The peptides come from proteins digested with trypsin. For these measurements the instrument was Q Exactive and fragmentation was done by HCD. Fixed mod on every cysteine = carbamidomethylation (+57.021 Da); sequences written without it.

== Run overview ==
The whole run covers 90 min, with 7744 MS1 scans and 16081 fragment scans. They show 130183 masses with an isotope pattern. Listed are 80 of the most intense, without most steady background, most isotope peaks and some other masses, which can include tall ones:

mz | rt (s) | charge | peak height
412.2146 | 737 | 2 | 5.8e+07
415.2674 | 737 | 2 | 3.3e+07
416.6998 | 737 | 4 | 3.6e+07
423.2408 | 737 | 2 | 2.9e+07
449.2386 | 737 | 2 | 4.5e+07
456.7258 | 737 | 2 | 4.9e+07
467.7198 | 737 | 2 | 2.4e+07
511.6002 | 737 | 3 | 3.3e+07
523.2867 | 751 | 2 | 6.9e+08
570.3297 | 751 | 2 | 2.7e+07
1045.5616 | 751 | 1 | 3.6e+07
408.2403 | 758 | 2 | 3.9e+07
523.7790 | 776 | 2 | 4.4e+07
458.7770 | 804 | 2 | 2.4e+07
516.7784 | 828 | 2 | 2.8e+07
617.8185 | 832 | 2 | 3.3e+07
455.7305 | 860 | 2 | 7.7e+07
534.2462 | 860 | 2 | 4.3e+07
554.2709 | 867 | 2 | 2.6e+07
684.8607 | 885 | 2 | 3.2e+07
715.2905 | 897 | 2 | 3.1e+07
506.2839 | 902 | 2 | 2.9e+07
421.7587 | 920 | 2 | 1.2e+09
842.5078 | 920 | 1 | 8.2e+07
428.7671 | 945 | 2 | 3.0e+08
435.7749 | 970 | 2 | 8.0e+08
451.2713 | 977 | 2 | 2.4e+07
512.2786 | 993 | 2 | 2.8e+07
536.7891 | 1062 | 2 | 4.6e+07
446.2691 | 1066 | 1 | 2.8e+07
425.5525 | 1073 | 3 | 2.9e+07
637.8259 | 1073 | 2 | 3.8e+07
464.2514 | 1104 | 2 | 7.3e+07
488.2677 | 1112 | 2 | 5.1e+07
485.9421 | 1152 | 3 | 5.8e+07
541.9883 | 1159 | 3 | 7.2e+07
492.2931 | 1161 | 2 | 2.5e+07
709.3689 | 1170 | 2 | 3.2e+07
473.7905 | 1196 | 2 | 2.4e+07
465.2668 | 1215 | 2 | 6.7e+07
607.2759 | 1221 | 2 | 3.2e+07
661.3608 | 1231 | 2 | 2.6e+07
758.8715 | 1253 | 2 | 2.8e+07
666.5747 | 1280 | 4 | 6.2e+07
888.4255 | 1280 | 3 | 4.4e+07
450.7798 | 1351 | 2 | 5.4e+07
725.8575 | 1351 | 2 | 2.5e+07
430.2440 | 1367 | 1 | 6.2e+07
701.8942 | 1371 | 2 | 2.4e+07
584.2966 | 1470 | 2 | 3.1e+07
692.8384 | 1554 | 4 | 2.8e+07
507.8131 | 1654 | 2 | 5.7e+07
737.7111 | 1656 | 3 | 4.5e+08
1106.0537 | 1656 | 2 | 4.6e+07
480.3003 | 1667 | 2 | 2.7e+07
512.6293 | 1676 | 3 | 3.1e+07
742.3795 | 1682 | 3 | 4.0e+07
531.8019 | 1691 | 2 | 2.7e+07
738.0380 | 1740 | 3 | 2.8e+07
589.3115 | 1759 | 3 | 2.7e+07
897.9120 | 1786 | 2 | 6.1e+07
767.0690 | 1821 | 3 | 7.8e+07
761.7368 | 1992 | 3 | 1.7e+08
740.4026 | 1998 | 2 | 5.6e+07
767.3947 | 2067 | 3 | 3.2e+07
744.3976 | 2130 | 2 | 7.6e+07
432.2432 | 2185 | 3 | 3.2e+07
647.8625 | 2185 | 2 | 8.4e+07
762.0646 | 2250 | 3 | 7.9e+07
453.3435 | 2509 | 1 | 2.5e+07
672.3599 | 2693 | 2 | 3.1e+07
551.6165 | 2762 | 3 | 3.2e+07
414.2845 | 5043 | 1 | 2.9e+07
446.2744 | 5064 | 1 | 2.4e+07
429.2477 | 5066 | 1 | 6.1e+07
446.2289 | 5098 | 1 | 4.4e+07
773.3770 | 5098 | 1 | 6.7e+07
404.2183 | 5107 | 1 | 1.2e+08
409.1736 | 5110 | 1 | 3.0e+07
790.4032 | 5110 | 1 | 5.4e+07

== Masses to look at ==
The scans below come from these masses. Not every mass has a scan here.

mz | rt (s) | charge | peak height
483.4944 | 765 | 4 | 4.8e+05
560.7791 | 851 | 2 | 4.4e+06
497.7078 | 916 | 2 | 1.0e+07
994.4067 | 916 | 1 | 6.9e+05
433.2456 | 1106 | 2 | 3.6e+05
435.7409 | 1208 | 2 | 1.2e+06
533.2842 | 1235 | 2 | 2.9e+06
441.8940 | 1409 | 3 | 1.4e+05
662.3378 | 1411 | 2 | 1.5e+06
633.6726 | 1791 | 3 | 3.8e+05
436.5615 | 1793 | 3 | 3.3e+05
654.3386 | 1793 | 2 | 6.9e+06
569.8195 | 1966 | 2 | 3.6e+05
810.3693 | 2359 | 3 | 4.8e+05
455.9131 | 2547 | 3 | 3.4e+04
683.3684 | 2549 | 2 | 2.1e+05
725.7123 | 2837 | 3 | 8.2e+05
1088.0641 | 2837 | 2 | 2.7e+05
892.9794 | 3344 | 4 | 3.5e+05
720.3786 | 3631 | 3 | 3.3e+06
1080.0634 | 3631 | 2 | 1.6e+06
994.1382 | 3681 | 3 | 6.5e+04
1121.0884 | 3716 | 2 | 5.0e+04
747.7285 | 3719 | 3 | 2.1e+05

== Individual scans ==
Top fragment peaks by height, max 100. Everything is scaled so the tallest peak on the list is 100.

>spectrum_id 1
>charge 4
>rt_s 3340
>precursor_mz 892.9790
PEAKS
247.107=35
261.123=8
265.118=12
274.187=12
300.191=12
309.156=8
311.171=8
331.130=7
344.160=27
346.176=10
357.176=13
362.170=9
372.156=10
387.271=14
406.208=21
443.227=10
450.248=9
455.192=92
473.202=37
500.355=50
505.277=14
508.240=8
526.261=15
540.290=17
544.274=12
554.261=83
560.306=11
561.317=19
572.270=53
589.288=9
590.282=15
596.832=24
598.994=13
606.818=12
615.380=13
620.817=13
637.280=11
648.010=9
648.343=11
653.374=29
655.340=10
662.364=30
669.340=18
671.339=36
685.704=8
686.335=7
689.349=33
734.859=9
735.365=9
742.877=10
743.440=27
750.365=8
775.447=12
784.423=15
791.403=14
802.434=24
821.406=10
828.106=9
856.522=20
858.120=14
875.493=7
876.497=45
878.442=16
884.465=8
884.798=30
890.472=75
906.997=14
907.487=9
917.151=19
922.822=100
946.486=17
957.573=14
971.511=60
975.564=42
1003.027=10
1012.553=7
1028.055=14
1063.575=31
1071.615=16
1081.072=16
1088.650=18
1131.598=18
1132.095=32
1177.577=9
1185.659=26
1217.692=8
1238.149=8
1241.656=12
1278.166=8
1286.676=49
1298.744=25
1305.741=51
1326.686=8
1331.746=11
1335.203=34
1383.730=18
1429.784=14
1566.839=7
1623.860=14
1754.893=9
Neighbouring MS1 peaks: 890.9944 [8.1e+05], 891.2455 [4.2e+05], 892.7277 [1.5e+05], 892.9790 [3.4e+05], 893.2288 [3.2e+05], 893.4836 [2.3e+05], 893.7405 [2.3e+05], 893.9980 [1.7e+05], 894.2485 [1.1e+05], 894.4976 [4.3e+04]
Best hit: EPYTVVIPPPNVTGVLHMGHMLNNTIQDILVR selected as M+1
Estimated probability: 0.99
Fragment annotation: 247.107 internal-YT-H2O; 261.123 internal-PY; 265.118 internal-YT; 274.187 y2; 300.191 internal-TVV; 309.156 internal-PPN; 311.171 internal-PNV; 357.176 internal-IQD; 362.170 a3; 372.156 b3-H2O; 387.271 y3; 406.208 internal-PPPN; 443.227 internal-LNNT; 473.202 b4-H2O; 500.355 y4; 505.277 internal-PPPNV; 560.306 internal-PYTVV; 572.270 b5-H2O; 590.282 b5; 615.380 y5; 671.339 b6-H2O; 689.349 b6; 743.440 y6; 784.423 b7-H2O; 802.434 b7; 856.522 y7; 858.120 y23³⁺; 890.472 y24³⁺; 907.487 b17²⁺; 922.822 y25³⁺; 946.486 y16²⁺; 957.573 y8; 1003.027 y17²⁺; 1071.615 y9; 1081.072 y19²⁺; 1131.598 y20²⁺; 1132.095 y20²⁺ 13C; 1185.659 y10; 1238.149 y22²⁺; 1278.166 y23-NH3²⁺; 1286.676 y23²⁺; 1298.744 y11; 1326.686 y24-NH3²⁺; 1335.203 y24²⁺; 1383.730 y25²⁺; 1429.784 y12; 1566.839 y13; 1623.860 y14; 1754.893 y15

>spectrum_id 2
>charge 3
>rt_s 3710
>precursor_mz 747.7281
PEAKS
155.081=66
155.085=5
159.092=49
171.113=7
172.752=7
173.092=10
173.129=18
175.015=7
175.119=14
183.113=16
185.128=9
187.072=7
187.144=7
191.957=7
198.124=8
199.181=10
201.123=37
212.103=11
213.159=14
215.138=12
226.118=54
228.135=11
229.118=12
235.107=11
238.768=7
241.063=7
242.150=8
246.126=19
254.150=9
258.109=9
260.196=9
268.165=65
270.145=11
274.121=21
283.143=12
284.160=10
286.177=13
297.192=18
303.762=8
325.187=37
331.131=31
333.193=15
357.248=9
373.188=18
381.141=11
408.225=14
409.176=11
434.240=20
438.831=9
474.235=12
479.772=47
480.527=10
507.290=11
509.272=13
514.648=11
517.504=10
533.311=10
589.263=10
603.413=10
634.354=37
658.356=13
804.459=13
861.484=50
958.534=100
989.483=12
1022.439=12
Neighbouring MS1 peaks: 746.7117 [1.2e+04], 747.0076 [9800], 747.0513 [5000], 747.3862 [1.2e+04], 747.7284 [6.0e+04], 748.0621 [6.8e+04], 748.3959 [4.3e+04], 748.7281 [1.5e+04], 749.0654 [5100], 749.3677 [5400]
Best hit: ATLVCLISDFYPGAVTVTWK
Estimated probability: 0.99
Fragment annotation: 155.081 b2-H2O; 159.092 W immonium; 171.113 internal-AV; 173.092 b2; 173.129 internal-IS-CO; 183.113 internal-IS-H2O; 187.144 internal-TL-CO; 201.123 internal-IS; 213.159 internal-LV; 215.138 internal-TL; 226.118 internal-PGA; 228.135 internal-GAV; 246.126 internal-CL-CO; 268.165 b3-H2O; 274.121 internal-CL; 286.177 b3; 325.187 internal-PGAV; 333.193 y2; 373.188 internal-LVC; 434.240 y3; 474.235 internal-TLVC; 479.772 y9²⁺; 533.311 y4; 634.354 y5; 658.356 b6; 804.459 y7; 861.484 y8; 958.534 y9

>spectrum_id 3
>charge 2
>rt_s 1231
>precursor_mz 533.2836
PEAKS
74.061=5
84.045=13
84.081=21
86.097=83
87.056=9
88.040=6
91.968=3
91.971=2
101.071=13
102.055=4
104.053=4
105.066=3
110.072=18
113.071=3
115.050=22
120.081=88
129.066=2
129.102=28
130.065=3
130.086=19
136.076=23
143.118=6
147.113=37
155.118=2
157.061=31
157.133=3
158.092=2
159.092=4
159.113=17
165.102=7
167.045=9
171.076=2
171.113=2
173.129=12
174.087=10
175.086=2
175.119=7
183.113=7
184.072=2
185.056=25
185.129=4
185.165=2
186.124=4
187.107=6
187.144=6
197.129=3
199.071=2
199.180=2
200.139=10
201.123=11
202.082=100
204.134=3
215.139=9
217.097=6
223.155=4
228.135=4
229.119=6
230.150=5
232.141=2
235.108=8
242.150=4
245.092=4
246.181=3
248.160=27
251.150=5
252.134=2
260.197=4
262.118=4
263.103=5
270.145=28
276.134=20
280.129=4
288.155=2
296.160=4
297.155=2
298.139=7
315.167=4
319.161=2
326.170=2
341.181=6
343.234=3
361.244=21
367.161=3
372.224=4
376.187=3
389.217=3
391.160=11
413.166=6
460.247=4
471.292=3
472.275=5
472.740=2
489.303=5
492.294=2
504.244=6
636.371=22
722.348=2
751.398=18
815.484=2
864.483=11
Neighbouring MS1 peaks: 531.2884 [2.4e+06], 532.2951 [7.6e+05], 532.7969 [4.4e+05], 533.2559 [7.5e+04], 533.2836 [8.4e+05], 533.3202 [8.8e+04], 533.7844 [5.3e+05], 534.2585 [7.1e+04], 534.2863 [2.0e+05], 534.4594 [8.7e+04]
Best hit: SNLDFQLTK
Estimated probability: 0.99
Fragment annotation: 74.061 T immonium; 84.045 Q-NH3 immonium; 84.081 K-NH3 immonium; 86.097 L/I immonium; 87.056 N immonium; 88.040 D immonium; 101.071 Q immonium; 120.081 F immonium; 129.102 y1-H2O; 130.086 y1-NH3; 147.113 y1; 174.087 a2; 184.072 b2-H2O; 185.056 b2-NH3; 187.144 internal-LT-CO; 197.129 internal-LT-H2O; 200.139 internal-NL-CO; 201.123 internal-LD-CO; 202.082 b2; 215.139 internal-LT; 228.135 internal-NL; 229.119 internal-LD; 230.150 y2-H2O; 235.108 internal-DF-CO; 242.150 internal-QL; 248.160 y2; 263.103 internal-DF; 276.134 internal-FQ; 297.155 b3-H2O; 298.139 b3-NH3; 315.167 b3; 343.234 y3-H2O; 361.244 y3; 376.187 internal-LDF; 389.217 internal-FQL; 391.160 internal-DFQ; 413.166 b4-NH3; 471.292 y4-H2O; 472.275 y4-NH3; 489.303 y4; 504.244 internal-LDFQ; 636.371 y5; 751.398 y6; 864.483 y7

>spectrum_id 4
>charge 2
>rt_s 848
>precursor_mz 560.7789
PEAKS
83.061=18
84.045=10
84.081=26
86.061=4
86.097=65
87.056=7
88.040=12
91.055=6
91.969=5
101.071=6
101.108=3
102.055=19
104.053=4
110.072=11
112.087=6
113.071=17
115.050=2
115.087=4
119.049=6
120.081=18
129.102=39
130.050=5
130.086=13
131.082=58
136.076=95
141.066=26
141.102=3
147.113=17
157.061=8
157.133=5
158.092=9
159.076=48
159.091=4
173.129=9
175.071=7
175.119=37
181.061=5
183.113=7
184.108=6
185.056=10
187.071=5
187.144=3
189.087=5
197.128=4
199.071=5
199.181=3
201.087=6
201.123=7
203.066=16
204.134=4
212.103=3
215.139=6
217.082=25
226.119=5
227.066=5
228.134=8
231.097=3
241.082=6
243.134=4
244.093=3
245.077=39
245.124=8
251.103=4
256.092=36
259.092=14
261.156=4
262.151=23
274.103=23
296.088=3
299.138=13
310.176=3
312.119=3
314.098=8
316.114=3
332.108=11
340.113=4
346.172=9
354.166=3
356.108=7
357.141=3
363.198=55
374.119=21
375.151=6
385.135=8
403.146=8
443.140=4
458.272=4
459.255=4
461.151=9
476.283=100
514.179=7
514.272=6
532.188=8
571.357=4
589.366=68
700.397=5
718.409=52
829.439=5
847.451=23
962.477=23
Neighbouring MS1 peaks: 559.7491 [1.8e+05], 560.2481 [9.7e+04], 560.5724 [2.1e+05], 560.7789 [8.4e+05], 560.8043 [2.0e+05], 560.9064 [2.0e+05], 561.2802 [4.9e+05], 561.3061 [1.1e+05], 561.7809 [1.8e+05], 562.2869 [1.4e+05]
Best hit: ASDEEILTSR
Estimated probability: 0.99
Fragment annotation: 84.045 E-H2O immonium; 86.097 L/I immonium; 88.040 D immonium; 102.055 E immonium; 112.087 R-NH3 immonium; 131.082 a2; 141.066 b2-H2O; 158.092 y1-NH3; 159.076 b2; 175.071 internal-SD-CO; 175.119 y1; 185.056 internal-SD-H2O; 187.144 internal-LT-CO; 189.087 internal-TS; 197.128 internal-LT-H2O; 203.066 internal-SD; 215.139 internal-LT; 217.082 internal-DE-CO; 227.066 internal-DE-H2O; 231.097 internal-EE-CO; 241.082 internal-EE-H2O; 243.134 internal-EI; 245.077 internal-DE; 245.124 y2-NH3; 256.092 b3-H2O; 259.092 internal-EE; 262.151 y2; 274.103 b3; 314.098 internal-SDE-H2O; 332.108 internal-SDE; 346.172 y3-NH3; 356.108 internal-DEE-H2O; 363.198 y3; 374.119 internal-DEE; 375.151 a4; 385.135 b4-H2O; 403.146 b4; 458.272 y4-H2O; 459.255 y4-NH3; 461.151 internal-SDEE; 476.283 y4; 514.179 b5-H2O; 532.188 b5; 571.357 y5-H2O; 589.366 y5; 700.397 y6-H2O; 718.409 y6; 829.439 y7-H2O; 847.451 y7; 962.477 y8

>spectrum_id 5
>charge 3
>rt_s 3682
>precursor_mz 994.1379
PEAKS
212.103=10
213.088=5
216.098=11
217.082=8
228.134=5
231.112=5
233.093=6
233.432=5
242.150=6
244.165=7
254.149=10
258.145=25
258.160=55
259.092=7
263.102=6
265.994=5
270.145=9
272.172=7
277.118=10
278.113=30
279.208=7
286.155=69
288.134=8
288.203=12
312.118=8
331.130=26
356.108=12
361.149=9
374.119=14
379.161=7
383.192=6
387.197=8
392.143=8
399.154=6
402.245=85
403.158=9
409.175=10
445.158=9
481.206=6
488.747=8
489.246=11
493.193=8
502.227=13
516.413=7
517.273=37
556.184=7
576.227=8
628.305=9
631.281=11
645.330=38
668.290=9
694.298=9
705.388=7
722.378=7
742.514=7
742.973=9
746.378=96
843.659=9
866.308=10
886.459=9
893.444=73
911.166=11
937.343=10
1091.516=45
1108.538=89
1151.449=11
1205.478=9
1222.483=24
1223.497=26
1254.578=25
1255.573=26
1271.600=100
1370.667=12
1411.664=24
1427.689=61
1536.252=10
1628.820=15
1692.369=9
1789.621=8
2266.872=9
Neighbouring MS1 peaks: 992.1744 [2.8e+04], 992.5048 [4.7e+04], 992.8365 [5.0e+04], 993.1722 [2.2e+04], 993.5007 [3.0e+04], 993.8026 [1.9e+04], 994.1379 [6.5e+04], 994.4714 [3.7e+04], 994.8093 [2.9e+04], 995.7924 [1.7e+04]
Best hit: VWTDFEDEEALSLGVYNTYTQDNLR selected as M+2
Estimated probability: 0.85
Close rivals: anything else, probability 0.15
Fragment annotation: 258.145 internal-SLG; 258.160 a2; 286.155 b2; 288.203 y2; 356.108 internal-EDE-H2O; 361.149 internal-YNT-H2O; 374.119 internal-EDE; 379.161 internal-YNT; 387.197 b3; 392.143 internal-DFE; 402.245 y3; 403.158 internal-WTD; 445.158 internal-DEEA; 493.193 internal-TDFE; 502.227 b4; 517.273 y4; 628.305 y5-NH3; 631.281 b5-H2O; 645.330 y5; 746.378 y6; 1151.449 b9; 1222.483 b10

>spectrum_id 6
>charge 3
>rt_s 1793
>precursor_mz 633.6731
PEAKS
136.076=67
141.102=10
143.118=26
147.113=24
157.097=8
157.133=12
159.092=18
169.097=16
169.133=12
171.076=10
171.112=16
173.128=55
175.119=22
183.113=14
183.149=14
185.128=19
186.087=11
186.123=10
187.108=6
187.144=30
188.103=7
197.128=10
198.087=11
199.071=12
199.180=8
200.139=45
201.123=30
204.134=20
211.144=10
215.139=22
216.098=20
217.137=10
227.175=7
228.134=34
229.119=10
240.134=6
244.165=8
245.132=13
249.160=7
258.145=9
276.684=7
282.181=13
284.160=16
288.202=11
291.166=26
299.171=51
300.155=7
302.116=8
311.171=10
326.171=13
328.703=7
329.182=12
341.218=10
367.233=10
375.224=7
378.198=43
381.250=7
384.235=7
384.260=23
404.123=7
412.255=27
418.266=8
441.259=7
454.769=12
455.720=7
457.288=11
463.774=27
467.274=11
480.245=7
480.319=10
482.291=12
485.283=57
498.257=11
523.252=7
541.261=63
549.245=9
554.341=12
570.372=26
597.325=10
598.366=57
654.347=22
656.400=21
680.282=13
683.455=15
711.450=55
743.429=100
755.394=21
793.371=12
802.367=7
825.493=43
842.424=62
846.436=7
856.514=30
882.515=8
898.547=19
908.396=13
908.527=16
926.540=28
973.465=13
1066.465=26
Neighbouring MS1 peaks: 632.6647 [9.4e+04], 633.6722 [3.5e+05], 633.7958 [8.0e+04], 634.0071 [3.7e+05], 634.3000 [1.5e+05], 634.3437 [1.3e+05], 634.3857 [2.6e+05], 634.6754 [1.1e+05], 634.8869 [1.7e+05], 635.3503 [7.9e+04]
Best hit: RLNTILNTMSTIYSSGK
Estimated probability: 0.99
Fragment annotation: 136.076 Y immonium; 147.113 y1; 186.123 y2-H2O; 187.108 y2-NH3; 204.134 y2; 291.166 y3; 311.171 internal-LNT-H2O; 329.182 internal-LNT; 341.218 internal-ILN; 378.198 y4; 384.235 b3; 454.769 b8-H2O²⁺; 457.288 a4; 463.774 b8²⁺; 467.274 b4-H2O; 485.283 b4; 523.252 y5-H2O; 541.261 y5; 570.372 a5; 598.366 b5; 654.347 y6; 683.455 a6; 711.450 b6; 755.394 y7; 825.493 b7; 842.424 y8; 898.547 a8; 908.527 b8-H2O; 926.540 b8; 973.465 y9

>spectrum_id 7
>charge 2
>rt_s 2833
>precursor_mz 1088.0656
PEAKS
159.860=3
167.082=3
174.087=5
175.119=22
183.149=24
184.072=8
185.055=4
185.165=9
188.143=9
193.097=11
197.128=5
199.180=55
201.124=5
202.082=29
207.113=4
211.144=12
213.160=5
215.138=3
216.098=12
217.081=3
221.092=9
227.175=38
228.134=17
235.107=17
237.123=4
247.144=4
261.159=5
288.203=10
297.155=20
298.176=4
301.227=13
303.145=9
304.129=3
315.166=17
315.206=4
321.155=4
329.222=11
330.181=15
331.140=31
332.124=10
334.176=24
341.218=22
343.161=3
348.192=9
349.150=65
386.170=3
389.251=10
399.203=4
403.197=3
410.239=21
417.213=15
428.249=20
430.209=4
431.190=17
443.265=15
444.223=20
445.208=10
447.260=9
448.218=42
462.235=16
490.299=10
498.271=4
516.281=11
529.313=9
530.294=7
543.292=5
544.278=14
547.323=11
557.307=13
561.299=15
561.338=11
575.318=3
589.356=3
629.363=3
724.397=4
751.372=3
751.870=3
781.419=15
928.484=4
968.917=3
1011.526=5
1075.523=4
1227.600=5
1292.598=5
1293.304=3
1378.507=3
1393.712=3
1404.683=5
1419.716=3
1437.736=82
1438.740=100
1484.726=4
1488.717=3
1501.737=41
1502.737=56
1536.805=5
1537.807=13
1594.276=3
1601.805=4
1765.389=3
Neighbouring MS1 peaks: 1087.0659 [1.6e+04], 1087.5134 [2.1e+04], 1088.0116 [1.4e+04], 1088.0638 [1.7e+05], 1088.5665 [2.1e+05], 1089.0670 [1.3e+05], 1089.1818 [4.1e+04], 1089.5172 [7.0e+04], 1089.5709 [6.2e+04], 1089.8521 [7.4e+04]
Best hit: IINSFVPLSEM(ox)FGYATTLR
Estimated probability: 0.99
Fragment annotation: 175.119 y1; 199.180 a2; 227.175 b2; 288.203 y2; 297.155 internal-INS-H2O; 298.176 internal-PLS; 315.166 internal-INS; 331.140 internal-NSF-H2O; 334.176 internal-SFV; 341.218 b3; 349.150 internal-NSF; 389.251 y3; 410.239 b4-H2O; 428.249 b4; 448.218 internal-NSFV; 462.235 internal-INSF; 490.299 y4; 547.323 a5; 557.307 b5-H2O; 561.338 y5; 575.318 b5; 724.397 y6; 751.372 y13²⁺; 751.870 y13²⁺ 13C; 781.419 y7; 928.484 y8; 1011.526 y9-CH4SO; 1075.523 y9; 1227.600 y11-CH4SO; 1404.683 y12; 1437.736 y13-CH4SO; 1438.740 y13-CH4SO 13C; 1501.737 y13; 1502.737 y13 13C; 1536.805 y14-CH4SO

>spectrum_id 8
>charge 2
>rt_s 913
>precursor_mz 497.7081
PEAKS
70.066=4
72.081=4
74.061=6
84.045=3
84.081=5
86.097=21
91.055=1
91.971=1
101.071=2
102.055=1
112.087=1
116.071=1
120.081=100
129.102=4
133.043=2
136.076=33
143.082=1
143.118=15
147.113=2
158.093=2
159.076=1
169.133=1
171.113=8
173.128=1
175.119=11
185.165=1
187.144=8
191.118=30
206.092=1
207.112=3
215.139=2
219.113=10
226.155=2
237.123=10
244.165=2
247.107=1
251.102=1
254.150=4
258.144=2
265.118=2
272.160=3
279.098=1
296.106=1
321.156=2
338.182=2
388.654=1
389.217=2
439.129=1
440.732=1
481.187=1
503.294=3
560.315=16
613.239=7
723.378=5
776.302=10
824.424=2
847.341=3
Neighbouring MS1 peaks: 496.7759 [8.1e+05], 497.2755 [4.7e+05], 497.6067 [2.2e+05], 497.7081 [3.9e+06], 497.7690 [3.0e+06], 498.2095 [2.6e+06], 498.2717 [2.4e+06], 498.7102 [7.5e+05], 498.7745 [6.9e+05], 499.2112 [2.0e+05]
Best hit: FAYDCYR
Estimated probability: 0.98
Fragment annotation: 112.087 R-NH3 immonium; 120.081 F immonium; 133.043 C(cam) immonium; 136.076 Y immonium; 158.093 y1-NH3; 175.119 y1; 191.118 a2; 219.113 b2; 251.102 internal-YD-CO; 279.098 internal-YD; 321.156 y2-NH3; 338.182 y2; 388.654 y5²⁺; 439.129 internal-YDC; 481.187 y3-NH3; 613.239 y4; 776.302 y5; 847.341 y6

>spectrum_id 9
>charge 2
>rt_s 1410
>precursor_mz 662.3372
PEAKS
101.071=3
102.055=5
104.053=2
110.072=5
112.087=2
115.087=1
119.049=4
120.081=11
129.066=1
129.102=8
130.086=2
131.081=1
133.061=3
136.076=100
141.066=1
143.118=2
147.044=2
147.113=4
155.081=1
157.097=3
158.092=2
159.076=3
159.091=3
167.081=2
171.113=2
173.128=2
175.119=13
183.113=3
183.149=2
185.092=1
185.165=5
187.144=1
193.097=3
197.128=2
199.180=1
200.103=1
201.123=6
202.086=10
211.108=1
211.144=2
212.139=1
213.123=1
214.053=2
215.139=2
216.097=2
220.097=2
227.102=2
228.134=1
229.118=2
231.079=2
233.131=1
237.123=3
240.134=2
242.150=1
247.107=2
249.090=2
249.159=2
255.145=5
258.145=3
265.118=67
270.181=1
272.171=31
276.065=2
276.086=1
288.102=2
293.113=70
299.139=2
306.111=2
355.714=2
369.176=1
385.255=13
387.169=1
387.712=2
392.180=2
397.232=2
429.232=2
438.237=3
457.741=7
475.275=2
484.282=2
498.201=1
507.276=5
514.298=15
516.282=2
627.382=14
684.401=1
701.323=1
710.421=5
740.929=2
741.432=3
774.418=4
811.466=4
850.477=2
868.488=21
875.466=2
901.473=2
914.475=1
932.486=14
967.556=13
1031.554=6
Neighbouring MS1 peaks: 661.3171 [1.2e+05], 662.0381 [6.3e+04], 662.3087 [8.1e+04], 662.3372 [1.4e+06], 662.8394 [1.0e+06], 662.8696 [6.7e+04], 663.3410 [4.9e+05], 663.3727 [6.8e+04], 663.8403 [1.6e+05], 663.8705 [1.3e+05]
Best hit: YEVGTM(ox)IEIPR
Estimated probability: 0.99
Fragment annotation: 102.055 E immonium; 104.053 M immonium; 112.087 R-NH3 immonium; 129.102 internal-VG-CO; 131.081 internal-GT-CO; 136.076 Y immonium; 141.066 internal-GT-H2O; 157.097 internal-VG; 158.092 y1-NH3; 159.076 internal-GT; 175.119 y1; 183.149 internal-IP-CO; 201.123 internal-EV-CO; 211.108 internal-EV-H2O; 211.144 internal-IP; 229.118 internal-EV; 231.079 internal-TM(ox)-H2O; 240.134 internal-VGT-H2O; 249.090 internal-TM(ox); 255.145 y2-NH3; 258.145 internal-VGT; 265.118 a2; 272.171 y2; 288.102 internal-GTM(ox)-H2O; 293.113 b2; 306.111 internal-GTM(ox); 355.714 y6-CH4SO²⁺; 385.255 y3; 387.712 y6²⁺; 392.180 b3; 429.232 y7-H2O²⁺; 438.237 y7²⁺; 457.741 y8-H2O²⁺; 484.282 y9-CH4SO²⁺; 507.276 y9-H2O²⁺; 514.298 y4; 516.282 y9²⁺; 627.382 y5; 710.421 y6-CH4SO; 774.418 y6; 811.466 y7-CH4SO; 868.488 y8-CH4SO; 875.466 y7; 914.475 y8-H2O; 932.486 y8; 967.556 y9-CH4SO; 1031.554 y9

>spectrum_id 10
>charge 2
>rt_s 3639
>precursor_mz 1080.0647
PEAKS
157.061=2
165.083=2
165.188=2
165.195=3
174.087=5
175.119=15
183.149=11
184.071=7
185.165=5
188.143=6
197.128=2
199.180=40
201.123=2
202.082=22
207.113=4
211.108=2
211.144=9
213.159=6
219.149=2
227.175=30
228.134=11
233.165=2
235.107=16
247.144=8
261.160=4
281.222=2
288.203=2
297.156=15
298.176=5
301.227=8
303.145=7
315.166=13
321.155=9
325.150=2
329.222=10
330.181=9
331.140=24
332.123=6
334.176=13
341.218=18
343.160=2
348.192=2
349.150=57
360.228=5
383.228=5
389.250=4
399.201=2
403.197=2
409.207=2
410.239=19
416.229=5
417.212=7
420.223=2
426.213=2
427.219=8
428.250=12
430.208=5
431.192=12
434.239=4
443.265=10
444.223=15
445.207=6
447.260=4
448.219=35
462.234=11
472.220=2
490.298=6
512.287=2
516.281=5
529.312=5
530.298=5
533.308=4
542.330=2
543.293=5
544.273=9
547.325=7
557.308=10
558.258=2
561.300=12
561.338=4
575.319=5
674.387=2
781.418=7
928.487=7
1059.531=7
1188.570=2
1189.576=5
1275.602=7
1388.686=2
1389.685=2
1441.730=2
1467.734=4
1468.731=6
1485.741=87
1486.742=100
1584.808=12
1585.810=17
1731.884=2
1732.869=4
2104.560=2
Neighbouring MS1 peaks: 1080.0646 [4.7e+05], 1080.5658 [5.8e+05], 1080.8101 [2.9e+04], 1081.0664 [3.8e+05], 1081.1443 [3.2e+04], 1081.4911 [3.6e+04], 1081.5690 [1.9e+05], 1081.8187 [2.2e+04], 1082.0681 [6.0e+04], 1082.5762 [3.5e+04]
Against scan 7, the neutral mass is about 16.00 Da lighter. Recurring here: that scan's b5, y1, y2, y3, y4, y5, y7 and y8. Shifted by that mass: scan 7's y9 to 1059.531, y12 to 1388.686, y13 to 1485.741.
Best hit: IINSFVPLSEMFGYATTLR
Estimated probability: 0.99
Fragment annotation: 175.119 y1; 199.180 a2; 227.175 b2; 288.203 y2; 297.156 internal-INS-H2O; 298.176 internal-PLS; 315.166 internal-INS; 331.140 internal-NSF-H2O; 334.176 internal-SFV; 341.218 b3; 349.150 internal-NSF; 389.250 y3; 410.239 b4-H2O; 427.219 internal-PLSE; 428.250 b4; 448.219 internal-NSFV; 462.234 internal-INSF; 490.298 y4; 547.325 a5; 557.308 b5-H2O; 558.258 internal-PLSEM; 561.338 y5; 575.319 b5; 674.387 b6; 781.418 y7; 928.487 y8; 1059.531 y9; 1188.570 y10; 1275.602 y11; 1388.686 y12; 1389.685 y12 13C; 1467.734 y13-H2O; 1468.731 y13-H2O 13C; 1485.741 y13; 1486.742 y13 13C; 1584.808 y14; 1585.810 y14 13C; 1731.884 y15

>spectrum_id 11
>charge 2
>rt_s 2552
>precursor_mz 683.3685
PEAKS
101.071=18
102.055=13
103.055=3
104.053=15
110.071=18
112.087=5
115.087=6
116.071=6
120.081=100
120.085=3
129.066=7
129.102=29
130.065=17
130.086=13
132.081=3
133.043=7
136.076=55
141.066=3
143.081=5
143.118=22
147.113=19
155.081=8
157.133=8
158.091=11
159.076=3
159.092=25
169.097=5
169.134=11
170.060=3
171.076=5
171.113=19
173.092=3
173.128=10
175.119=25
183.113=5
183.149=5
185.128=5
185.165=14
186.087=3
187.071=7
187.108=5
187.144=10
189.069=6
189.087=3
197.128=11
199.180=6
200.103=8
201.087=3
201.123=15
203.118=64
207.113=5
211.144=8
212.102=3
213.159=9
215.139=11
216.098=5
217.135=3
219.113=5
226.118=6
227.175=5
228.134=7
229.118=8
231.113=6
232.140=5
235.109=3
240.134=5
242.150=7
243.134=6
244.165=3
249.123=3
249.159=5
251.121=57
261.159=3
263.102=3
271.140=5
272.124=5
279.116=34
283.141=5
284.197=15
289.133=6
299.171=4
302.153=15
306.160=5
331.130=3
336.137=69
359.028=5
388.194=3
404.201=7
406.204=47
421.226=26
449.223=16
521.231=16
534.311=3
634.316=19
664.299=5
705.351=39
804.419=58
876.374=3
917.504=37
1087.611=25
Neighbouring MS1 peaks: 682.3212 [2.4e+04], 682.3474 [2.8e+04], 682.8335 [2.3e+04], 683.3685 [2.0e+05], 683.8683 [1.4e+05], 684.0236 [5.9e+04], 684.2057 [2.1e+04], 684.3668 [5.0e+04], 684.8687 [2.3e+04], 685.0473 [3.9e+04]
Best hit: FMGLIVALDSSGR
Estimated probability: 0.99
Fragment annotation: 104.053 M immonium; 112.087 R-NH3 immonium; 120.081 F immonium; 143.118 internal-GL-CO; 157.133 internal-AL-CO; 158.091 y1-NH3; 171.113 internal-GL; 175.119 y1; 185.128 internal-AL; 185.165 internal-IV-CO; 189.069 internal-MG; 199.180 internal-LI-CO; 201.123 internal-LD-CO; 213.159 internal-IV; 227.175 internal-LI; 229.118 internal-LD; 232.140 y2; 251.121 a2; 279.116 b2; 284.197 internal-GLI; 302.153 internal-MGL; 336.137 b3; 388.194 y4-H2O; 406.204 y4; 421.226 a4; 449.223 b4; 521.231 y5; 634.316 y6; 705.351 y7; 804.419 y8; 917.504 y9; 1087.611 y11

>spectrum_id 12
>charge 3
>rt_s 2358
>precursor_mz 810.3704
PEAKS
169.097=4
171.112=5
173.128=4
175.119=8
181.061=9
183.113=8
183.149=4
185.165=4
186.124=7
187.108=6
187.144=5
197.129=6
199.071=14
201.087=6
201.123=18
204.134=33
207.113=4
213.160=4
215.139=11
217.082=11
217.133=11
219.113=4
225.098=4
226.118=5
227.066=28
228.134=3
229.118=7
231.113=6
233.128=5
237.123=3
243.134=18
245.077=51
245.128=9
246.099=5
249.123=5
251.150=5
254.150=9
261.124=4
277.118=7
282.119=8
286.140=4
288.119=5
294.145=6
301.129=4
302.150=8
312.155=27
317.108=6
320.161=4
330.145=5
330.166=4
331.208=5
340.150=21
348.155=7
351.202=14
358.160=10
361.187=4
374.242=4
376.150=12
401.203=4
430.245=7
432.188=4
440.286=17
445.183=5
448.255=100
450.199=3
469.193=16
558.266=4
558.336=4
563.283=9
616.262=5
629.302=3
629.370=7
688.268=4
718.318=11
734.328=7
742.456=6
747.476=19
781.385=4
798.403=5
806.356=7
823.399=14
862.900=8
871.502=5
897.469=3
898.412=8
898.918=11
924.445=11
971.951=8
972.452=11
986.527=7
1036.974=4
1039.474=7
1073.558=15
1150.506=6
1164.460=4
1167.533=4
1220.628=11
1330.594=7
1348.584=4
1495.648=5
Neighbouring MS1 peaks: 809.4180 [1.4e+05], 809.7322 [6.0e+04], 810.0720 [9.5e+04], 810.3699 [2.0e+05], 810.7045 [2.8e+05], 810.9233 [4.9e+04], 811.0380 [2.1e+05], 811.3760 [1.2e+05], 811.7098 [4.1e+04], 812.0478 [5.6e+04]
Best hit: EDIEFALGSHYQDTPYDPFGK
Estimated probability: 0.99
Fragment annotation: 171.112 internal-LG; 186.124 y2-H2O; 187.108 y2-NH3; 201.123 internal-DI-CO; 204.134 y2; 215.139 internal-IE-CO; 217.082 a2; 217.133 internal-PF-CO; 219.113 internal-FA; 225.098 internal-SH; 227.066 b2-H2O; 229.118 internal-DI; 233.128 internal-PY-CO; 243.134 internal-IE; 245.077 b2; 245.128 internal-PF; 249.123 internal-EF-CO; 261.124 internal-PY; 277.118 internal-EF; 282.119 internal-GSH; 301.129 internal-HY; 302.150 internal-PFG; 330.145 internal-EFA-H2O; 330.166 a3; 340.150 b3-H2O; 348.155 internal-EFA; 351.202 y3; 358.160 b3; 376.150 internal-PYD; 430.245 y4-H2O; 445.183 internal-GSHY; 448.255 y4; 469.193 b4-H2O; 563.283 y5; 616.262 b5-H2O; 734.328 y12²⁺; 806.356 y14²⁺; 823.399 y7; 862.900 y15²⁺; 898.412 y16²⁺; 898.918 y16²⁺ 13C; 924.445 y8; 971.951 y17²⁺; 972.452 y17²⁺ 13C; 1039.474 y9; 1150.506 y10-NH3; 1167.533 y10; 1330.594 y11

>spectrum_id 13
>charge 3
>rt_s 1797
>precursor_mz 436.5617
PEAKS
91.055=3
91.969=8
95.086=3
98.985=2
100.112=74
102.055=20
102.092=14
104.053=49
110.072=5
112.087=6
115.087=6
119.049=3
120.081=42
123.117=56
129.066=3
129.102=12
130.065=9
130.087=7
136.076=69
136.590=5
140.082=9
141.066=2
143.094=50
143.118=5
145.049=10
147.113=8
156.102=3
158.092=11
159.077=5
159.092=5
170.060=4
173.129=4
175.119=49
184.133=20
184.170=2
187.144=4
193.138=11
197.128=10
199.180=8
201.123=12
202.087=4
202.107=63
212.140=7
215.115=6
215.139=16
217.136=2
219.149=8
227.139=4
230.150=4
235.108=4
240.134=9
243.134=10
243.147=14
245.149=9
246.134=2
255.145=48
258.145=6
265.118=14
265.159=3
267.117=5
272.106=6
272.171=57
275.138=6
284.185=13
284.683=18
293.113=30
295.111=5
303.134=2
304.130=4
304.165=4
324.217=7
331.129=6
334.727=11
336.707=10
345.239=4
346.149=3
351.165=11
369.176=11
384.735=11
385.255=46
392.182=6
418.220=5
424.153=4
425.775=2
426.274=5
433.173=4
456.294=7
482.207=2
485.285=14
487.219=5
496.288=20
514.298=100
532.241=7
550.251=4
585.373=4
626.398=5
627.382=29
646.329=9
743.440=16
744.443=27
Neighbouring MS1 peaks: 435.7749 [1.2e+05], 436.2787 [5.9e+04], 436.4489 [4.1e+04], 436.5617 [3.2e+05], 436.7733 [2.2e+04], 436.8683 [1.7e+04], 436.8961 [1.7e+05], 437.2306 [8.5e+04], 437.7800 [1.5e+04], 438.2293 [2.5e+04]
Relative to scan 9, this peptide measures about 16.00 Da lighter. The peaks in common include that scan's b2, b3, y1, y2, y3, y4 and y5.
Best hit: YEVGTMIEIPR
Estimated probability: 0.99
Fragment annotation: 102.055 E immonium; 104.053 M immonium; 112.087 R-NH3 immonium; 136.076 Y immonium; 136.590 y2²⁺; 158.092 y1-NH3; 175.119 y1; 240.134 internal-VGT-H2O; 255.145 y2-NH3; 258.145 internal-VGT; 265.118 a2; 272.171 y2; 293.113 b2; 385.255 y3; 392.182 b3; 496.288 y4-H2O; 514.298 y4; 532.241 b5-H2O; 550.251 b5; 627.382 y5

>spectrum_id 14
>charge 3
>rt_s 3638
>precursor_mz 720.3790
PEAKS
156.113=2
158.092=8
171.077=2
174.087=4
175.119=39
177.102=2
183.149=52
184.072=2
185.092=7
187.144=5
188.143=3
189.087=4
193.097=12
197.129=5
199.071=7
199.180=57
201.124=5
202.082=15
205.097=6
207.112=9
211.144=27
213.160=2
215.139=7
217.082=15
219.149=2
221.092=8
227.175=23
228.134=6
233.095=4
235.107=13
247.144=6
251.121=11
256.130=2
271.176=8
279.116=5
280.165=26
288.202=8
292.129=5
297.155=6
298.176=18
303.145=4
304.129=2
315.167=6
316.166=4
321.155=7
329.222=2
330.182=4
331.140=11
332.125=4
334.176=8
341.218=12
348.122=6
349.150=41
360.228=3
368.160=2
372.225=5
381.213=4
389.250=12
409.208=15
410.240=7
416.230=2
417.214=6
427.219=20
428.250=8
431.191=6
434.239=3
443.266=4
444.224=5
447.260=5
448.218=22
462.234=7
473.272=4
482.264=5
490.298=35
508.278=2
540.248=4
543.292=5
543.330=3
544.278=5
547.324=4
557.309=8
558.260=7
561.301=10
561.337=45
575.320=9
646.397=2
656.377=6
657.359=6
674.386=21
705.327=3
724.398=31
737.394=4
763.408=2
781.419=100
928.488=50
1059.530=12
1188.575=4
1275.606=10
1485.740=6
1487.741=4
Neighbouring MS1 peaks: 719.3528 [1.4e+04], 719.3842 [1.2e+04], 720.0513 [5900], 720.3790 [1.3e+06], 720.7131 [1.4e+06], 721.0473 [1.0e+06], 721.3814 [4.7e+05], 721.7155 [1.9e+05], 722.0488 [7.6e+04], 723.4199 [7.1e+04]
Same neutral mass as scan 10, in a different charge state and at about the same time. Recurring here: scan 10's y4, y5, y7, y8, y9, y10, y11 and y13.
Best hit: IINSFVPLSEMFGYATTLR
Estimated probability: 0.99
Fragment annotation: 158.092 y1-NH3; 174.087 internal-NS-CO; 175.119 y1; 177.102 internal-FG-CO; 183.149 internal-PL-CO; 184.072 internal-NS-H2O; 187.144 internal-TL-CO; 189.087 internal-SE-CO; 193.097 internal-GY-CO; 197.129 internal-VP; 199.071 internal-SE-H2O; 199.180 a2; 201.124 internal-LS; 202.082 internal-NS; 205.097 internal-FG; 207.112 internal-SF-CO; 211.144 internal-PL; 215.139 internal-TL; 217.082 internal-SE; 219.149 internal-FV-CO; 221.092 internal-GY; 227.175 b2; 228.134 internal-IN; 235.107 internal-SF; 247.144 internal-FV; 251.121 internal-MF-CO; 271.176 y2-NH3; 279.116 internal-MF; 280.165 internal-PLS-H2O; 288.202 y2; 292.129 internal-GYA; 297.155 internal-INS-H2O; 298.176 internal-PLS; 315.167 internal-INS; 316.166 internal-SFV-H2O; 331.140 internal-NSF-H2O; 334.176 internal-SFV; 341.218 b3; 348.122 internal-SEM; 349.150 internal-NSF; 368.160 internal-FGY; 372.225 y3-NH3; 389.250 y3; 410.240 b4-H2O; 427.219 internal-PLSE; 428.250 b4; 448.218 internal-NSFV; 462.234 internal-INSF; 473.272 y4-NH3; 490.298 y4; 543.330 y5-H2O; 547.324 a5; 557.309 b5-H2O; 558.260 internal-PLSEM; 561.337 y5; 575.320 b5; 656.377 b6-H2O; 657.359 b6-NH3; 674.386 b6; 705.327 internal-PLSEMF; 724.398 y6; 763.408 y7-H2O; 781.419 y7; 928.488 y8; 1059.530 y9; 1188.575 y10; 1275.606 y11; 1485.740 y13

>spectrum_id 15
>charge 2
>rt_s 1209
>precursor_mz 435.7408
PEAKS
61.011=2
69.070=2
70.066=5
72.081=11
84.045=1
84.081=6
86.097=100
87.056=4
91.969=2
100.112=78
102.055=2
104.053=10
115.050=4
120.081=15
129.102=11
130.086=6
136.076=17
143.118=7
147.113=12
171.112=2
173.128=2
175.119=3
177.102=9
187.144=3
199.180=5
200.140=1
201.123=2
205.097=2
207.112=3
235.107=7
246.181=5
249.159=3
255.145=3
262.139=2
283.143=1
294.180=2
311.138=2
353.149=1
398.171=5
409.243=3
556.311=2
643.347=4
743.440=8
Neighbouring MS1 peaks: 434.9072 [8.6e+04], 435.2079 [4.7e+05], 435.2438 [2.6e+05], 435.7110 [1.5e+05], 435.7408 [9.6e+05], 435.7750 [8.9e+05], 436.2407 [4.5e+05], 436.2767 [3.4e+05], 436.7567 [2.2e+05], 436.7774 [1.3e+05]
Best hit: NISFYVK
Estimated probability: 0.65
Close rivals: SGLGFYVK, probability 0.20; anything else, probability 0.15
The evidence is split between these peptides.
Fragment annotation (top candidate): 72.081 V immonium; 84.081 K-NH3 immonium; 86.097 L/I immonium; 87.056 a1; 120.081 F immonium; 129.102 y1-H2O; 130.086 y1-NH3; 136.076 Y immonium; 147.113 y1; 173.128 internal-IS-CO; 200.140 a2; 201.123 internal-IS; 207.112 internal-SF-CO; 235.107 internal-SF; 246.181 y2; 283.143 internal-FY-CO; 311.138 internal-FY; 398.171 internal-SFY; 409.243 y3; 556.311 y4; 643.347 y5

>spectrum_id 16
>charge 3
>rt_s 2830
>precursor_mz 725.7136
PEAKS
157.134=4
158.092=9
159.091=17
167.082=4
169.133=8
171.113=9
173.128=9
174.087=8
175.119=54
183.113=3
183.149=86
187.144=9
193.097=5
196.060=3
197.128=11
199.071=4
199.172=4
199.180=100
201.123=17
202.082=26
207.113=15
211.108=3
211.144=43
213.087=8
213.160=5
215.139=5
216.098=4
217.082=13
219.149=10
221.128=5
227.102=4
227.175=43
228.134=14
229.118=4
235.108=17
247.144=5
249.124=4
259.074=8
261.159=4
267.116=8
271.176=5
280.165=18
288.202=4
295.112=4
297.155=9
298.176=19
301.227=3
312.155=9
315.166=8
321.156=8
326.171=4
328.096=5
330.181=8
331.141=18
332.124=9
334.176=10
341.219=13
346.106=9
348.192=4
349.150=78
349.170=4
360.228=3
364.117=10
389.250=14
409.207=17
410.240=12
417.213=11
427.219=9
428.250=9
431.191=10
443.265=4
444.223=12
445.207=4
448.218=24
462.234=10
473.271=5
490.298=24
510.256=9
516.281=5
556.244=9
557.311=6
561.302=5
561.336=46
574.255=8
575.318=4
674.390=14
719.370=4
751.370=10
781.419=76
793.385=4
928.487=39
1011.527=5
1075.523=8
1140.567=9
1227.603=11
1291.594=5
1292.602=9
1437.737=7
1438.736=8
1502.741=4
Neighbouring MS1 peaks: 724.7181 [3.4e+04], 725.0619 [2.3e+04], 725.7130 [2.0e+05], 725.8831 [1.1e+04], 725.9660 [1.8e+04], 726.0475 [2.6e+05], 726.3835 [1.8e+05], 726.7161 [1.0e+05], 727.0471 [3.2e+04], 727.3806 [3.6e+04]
Same neutral mass as scan 7, at another charge and at about the same time. The peaks in common include scan 7's y2, y3, y4, y5, y7, y8, y9 and y13²⁺.
Best hit: IINSFVPLSEM(ox)FGYATTLR
Estimated probability: 0.99
Fragment annotation: 158.092 y1-NH3; 175.119 y1; 199.180 a2; 227.175 b2; 271.176 y2-NH3; 280.165 internal-PLS-H2O; 288.202 y2; 297.155 internal-INS-H2O; 298.176 internal-PLS; 315.166 internal-INS; 331.141 internal-NSF-H2O; 334.176 internal-SFV; 341.219 b3; 346.106 internal-SEM(ox)-H2O; 349.150 internal-NSF; 364.117 internal-SEM(ox); 389.250 y3; 410.240 b4-H2O; 427.219 internal-PLSE; 428.250 b4; 448.218 internal-NSFV; 462.234 internal-INSF; 473.271 y4-NH3; 490.298 y4; 557.311 b5-H2O; 561.336 y5; 574.255 internal-PLSEM(ox); 575.318 b5; 674.390 b6; 719.370 y13-CH4SO²⁺; 751.370 y13²⁺; 781.419 y7; 928.487 y8; 1011.527 y9-CH4SO; 1075.523 y9; 1140.567 y10-CH4SO; 1227.603 y11-CH4SO; 1291.594 y11; 1437.737 y13-CH4SO; 1438.736 y13-CH4SO 13C

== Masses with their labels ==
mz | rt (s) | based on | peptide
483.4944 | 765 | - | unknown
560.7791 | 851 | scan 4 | ASDEEILTSR
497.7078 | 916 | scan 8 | FAYDCYR
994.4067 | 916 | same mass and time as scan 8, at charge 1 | FAYDCYR
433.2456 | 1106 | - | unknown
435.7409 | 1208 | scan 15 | NISFYVK (uncertain)
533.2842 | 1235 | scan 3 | SNLDFQLTK
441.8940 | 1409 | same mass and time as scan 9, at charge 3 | YEVGTM(ox)IEIPR
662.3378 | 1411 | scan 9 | YEVGTM(ox)IEIPR
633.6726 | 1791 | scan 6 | RLNTILNTMSTIYSSGK
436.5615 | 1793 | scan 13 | YEVGTMIEIPR
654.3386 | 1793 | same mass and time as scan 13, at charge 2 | YEVGTMIEIPR
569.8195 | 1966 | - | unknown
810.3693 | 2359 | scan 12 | EDIEFALGSHYQDTPYDPFGK
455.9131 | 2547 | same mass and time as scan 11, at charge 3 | FMGLIVALDSSGR
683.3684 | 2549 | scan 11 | FMGLIVALDSSGR
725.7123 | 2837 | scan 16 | IINSFVPLSEM(ox)FGYATTLR
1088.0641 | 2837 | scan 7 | IINSFVPLSEM(ox)FGYATTLR
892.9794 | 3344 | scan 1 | EPYTVVIPPPNVTGVLHMGHMLNNTIQDILVR selected as M+1
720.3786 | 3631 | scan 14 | IINSFVPLSEMFGYATTLR
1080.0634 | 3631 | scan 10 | IINSFVPLSEMFGYATTLR
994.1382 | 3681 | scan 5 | VWTDFEDEEALSLGVYNTYTQDNLR selected as M+2
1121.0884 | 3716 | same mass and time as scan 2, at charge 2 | ATLVCLISDFYPGAVTVTWK
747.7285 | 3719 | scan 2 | ATLVCLISDFYPGAVTVTWK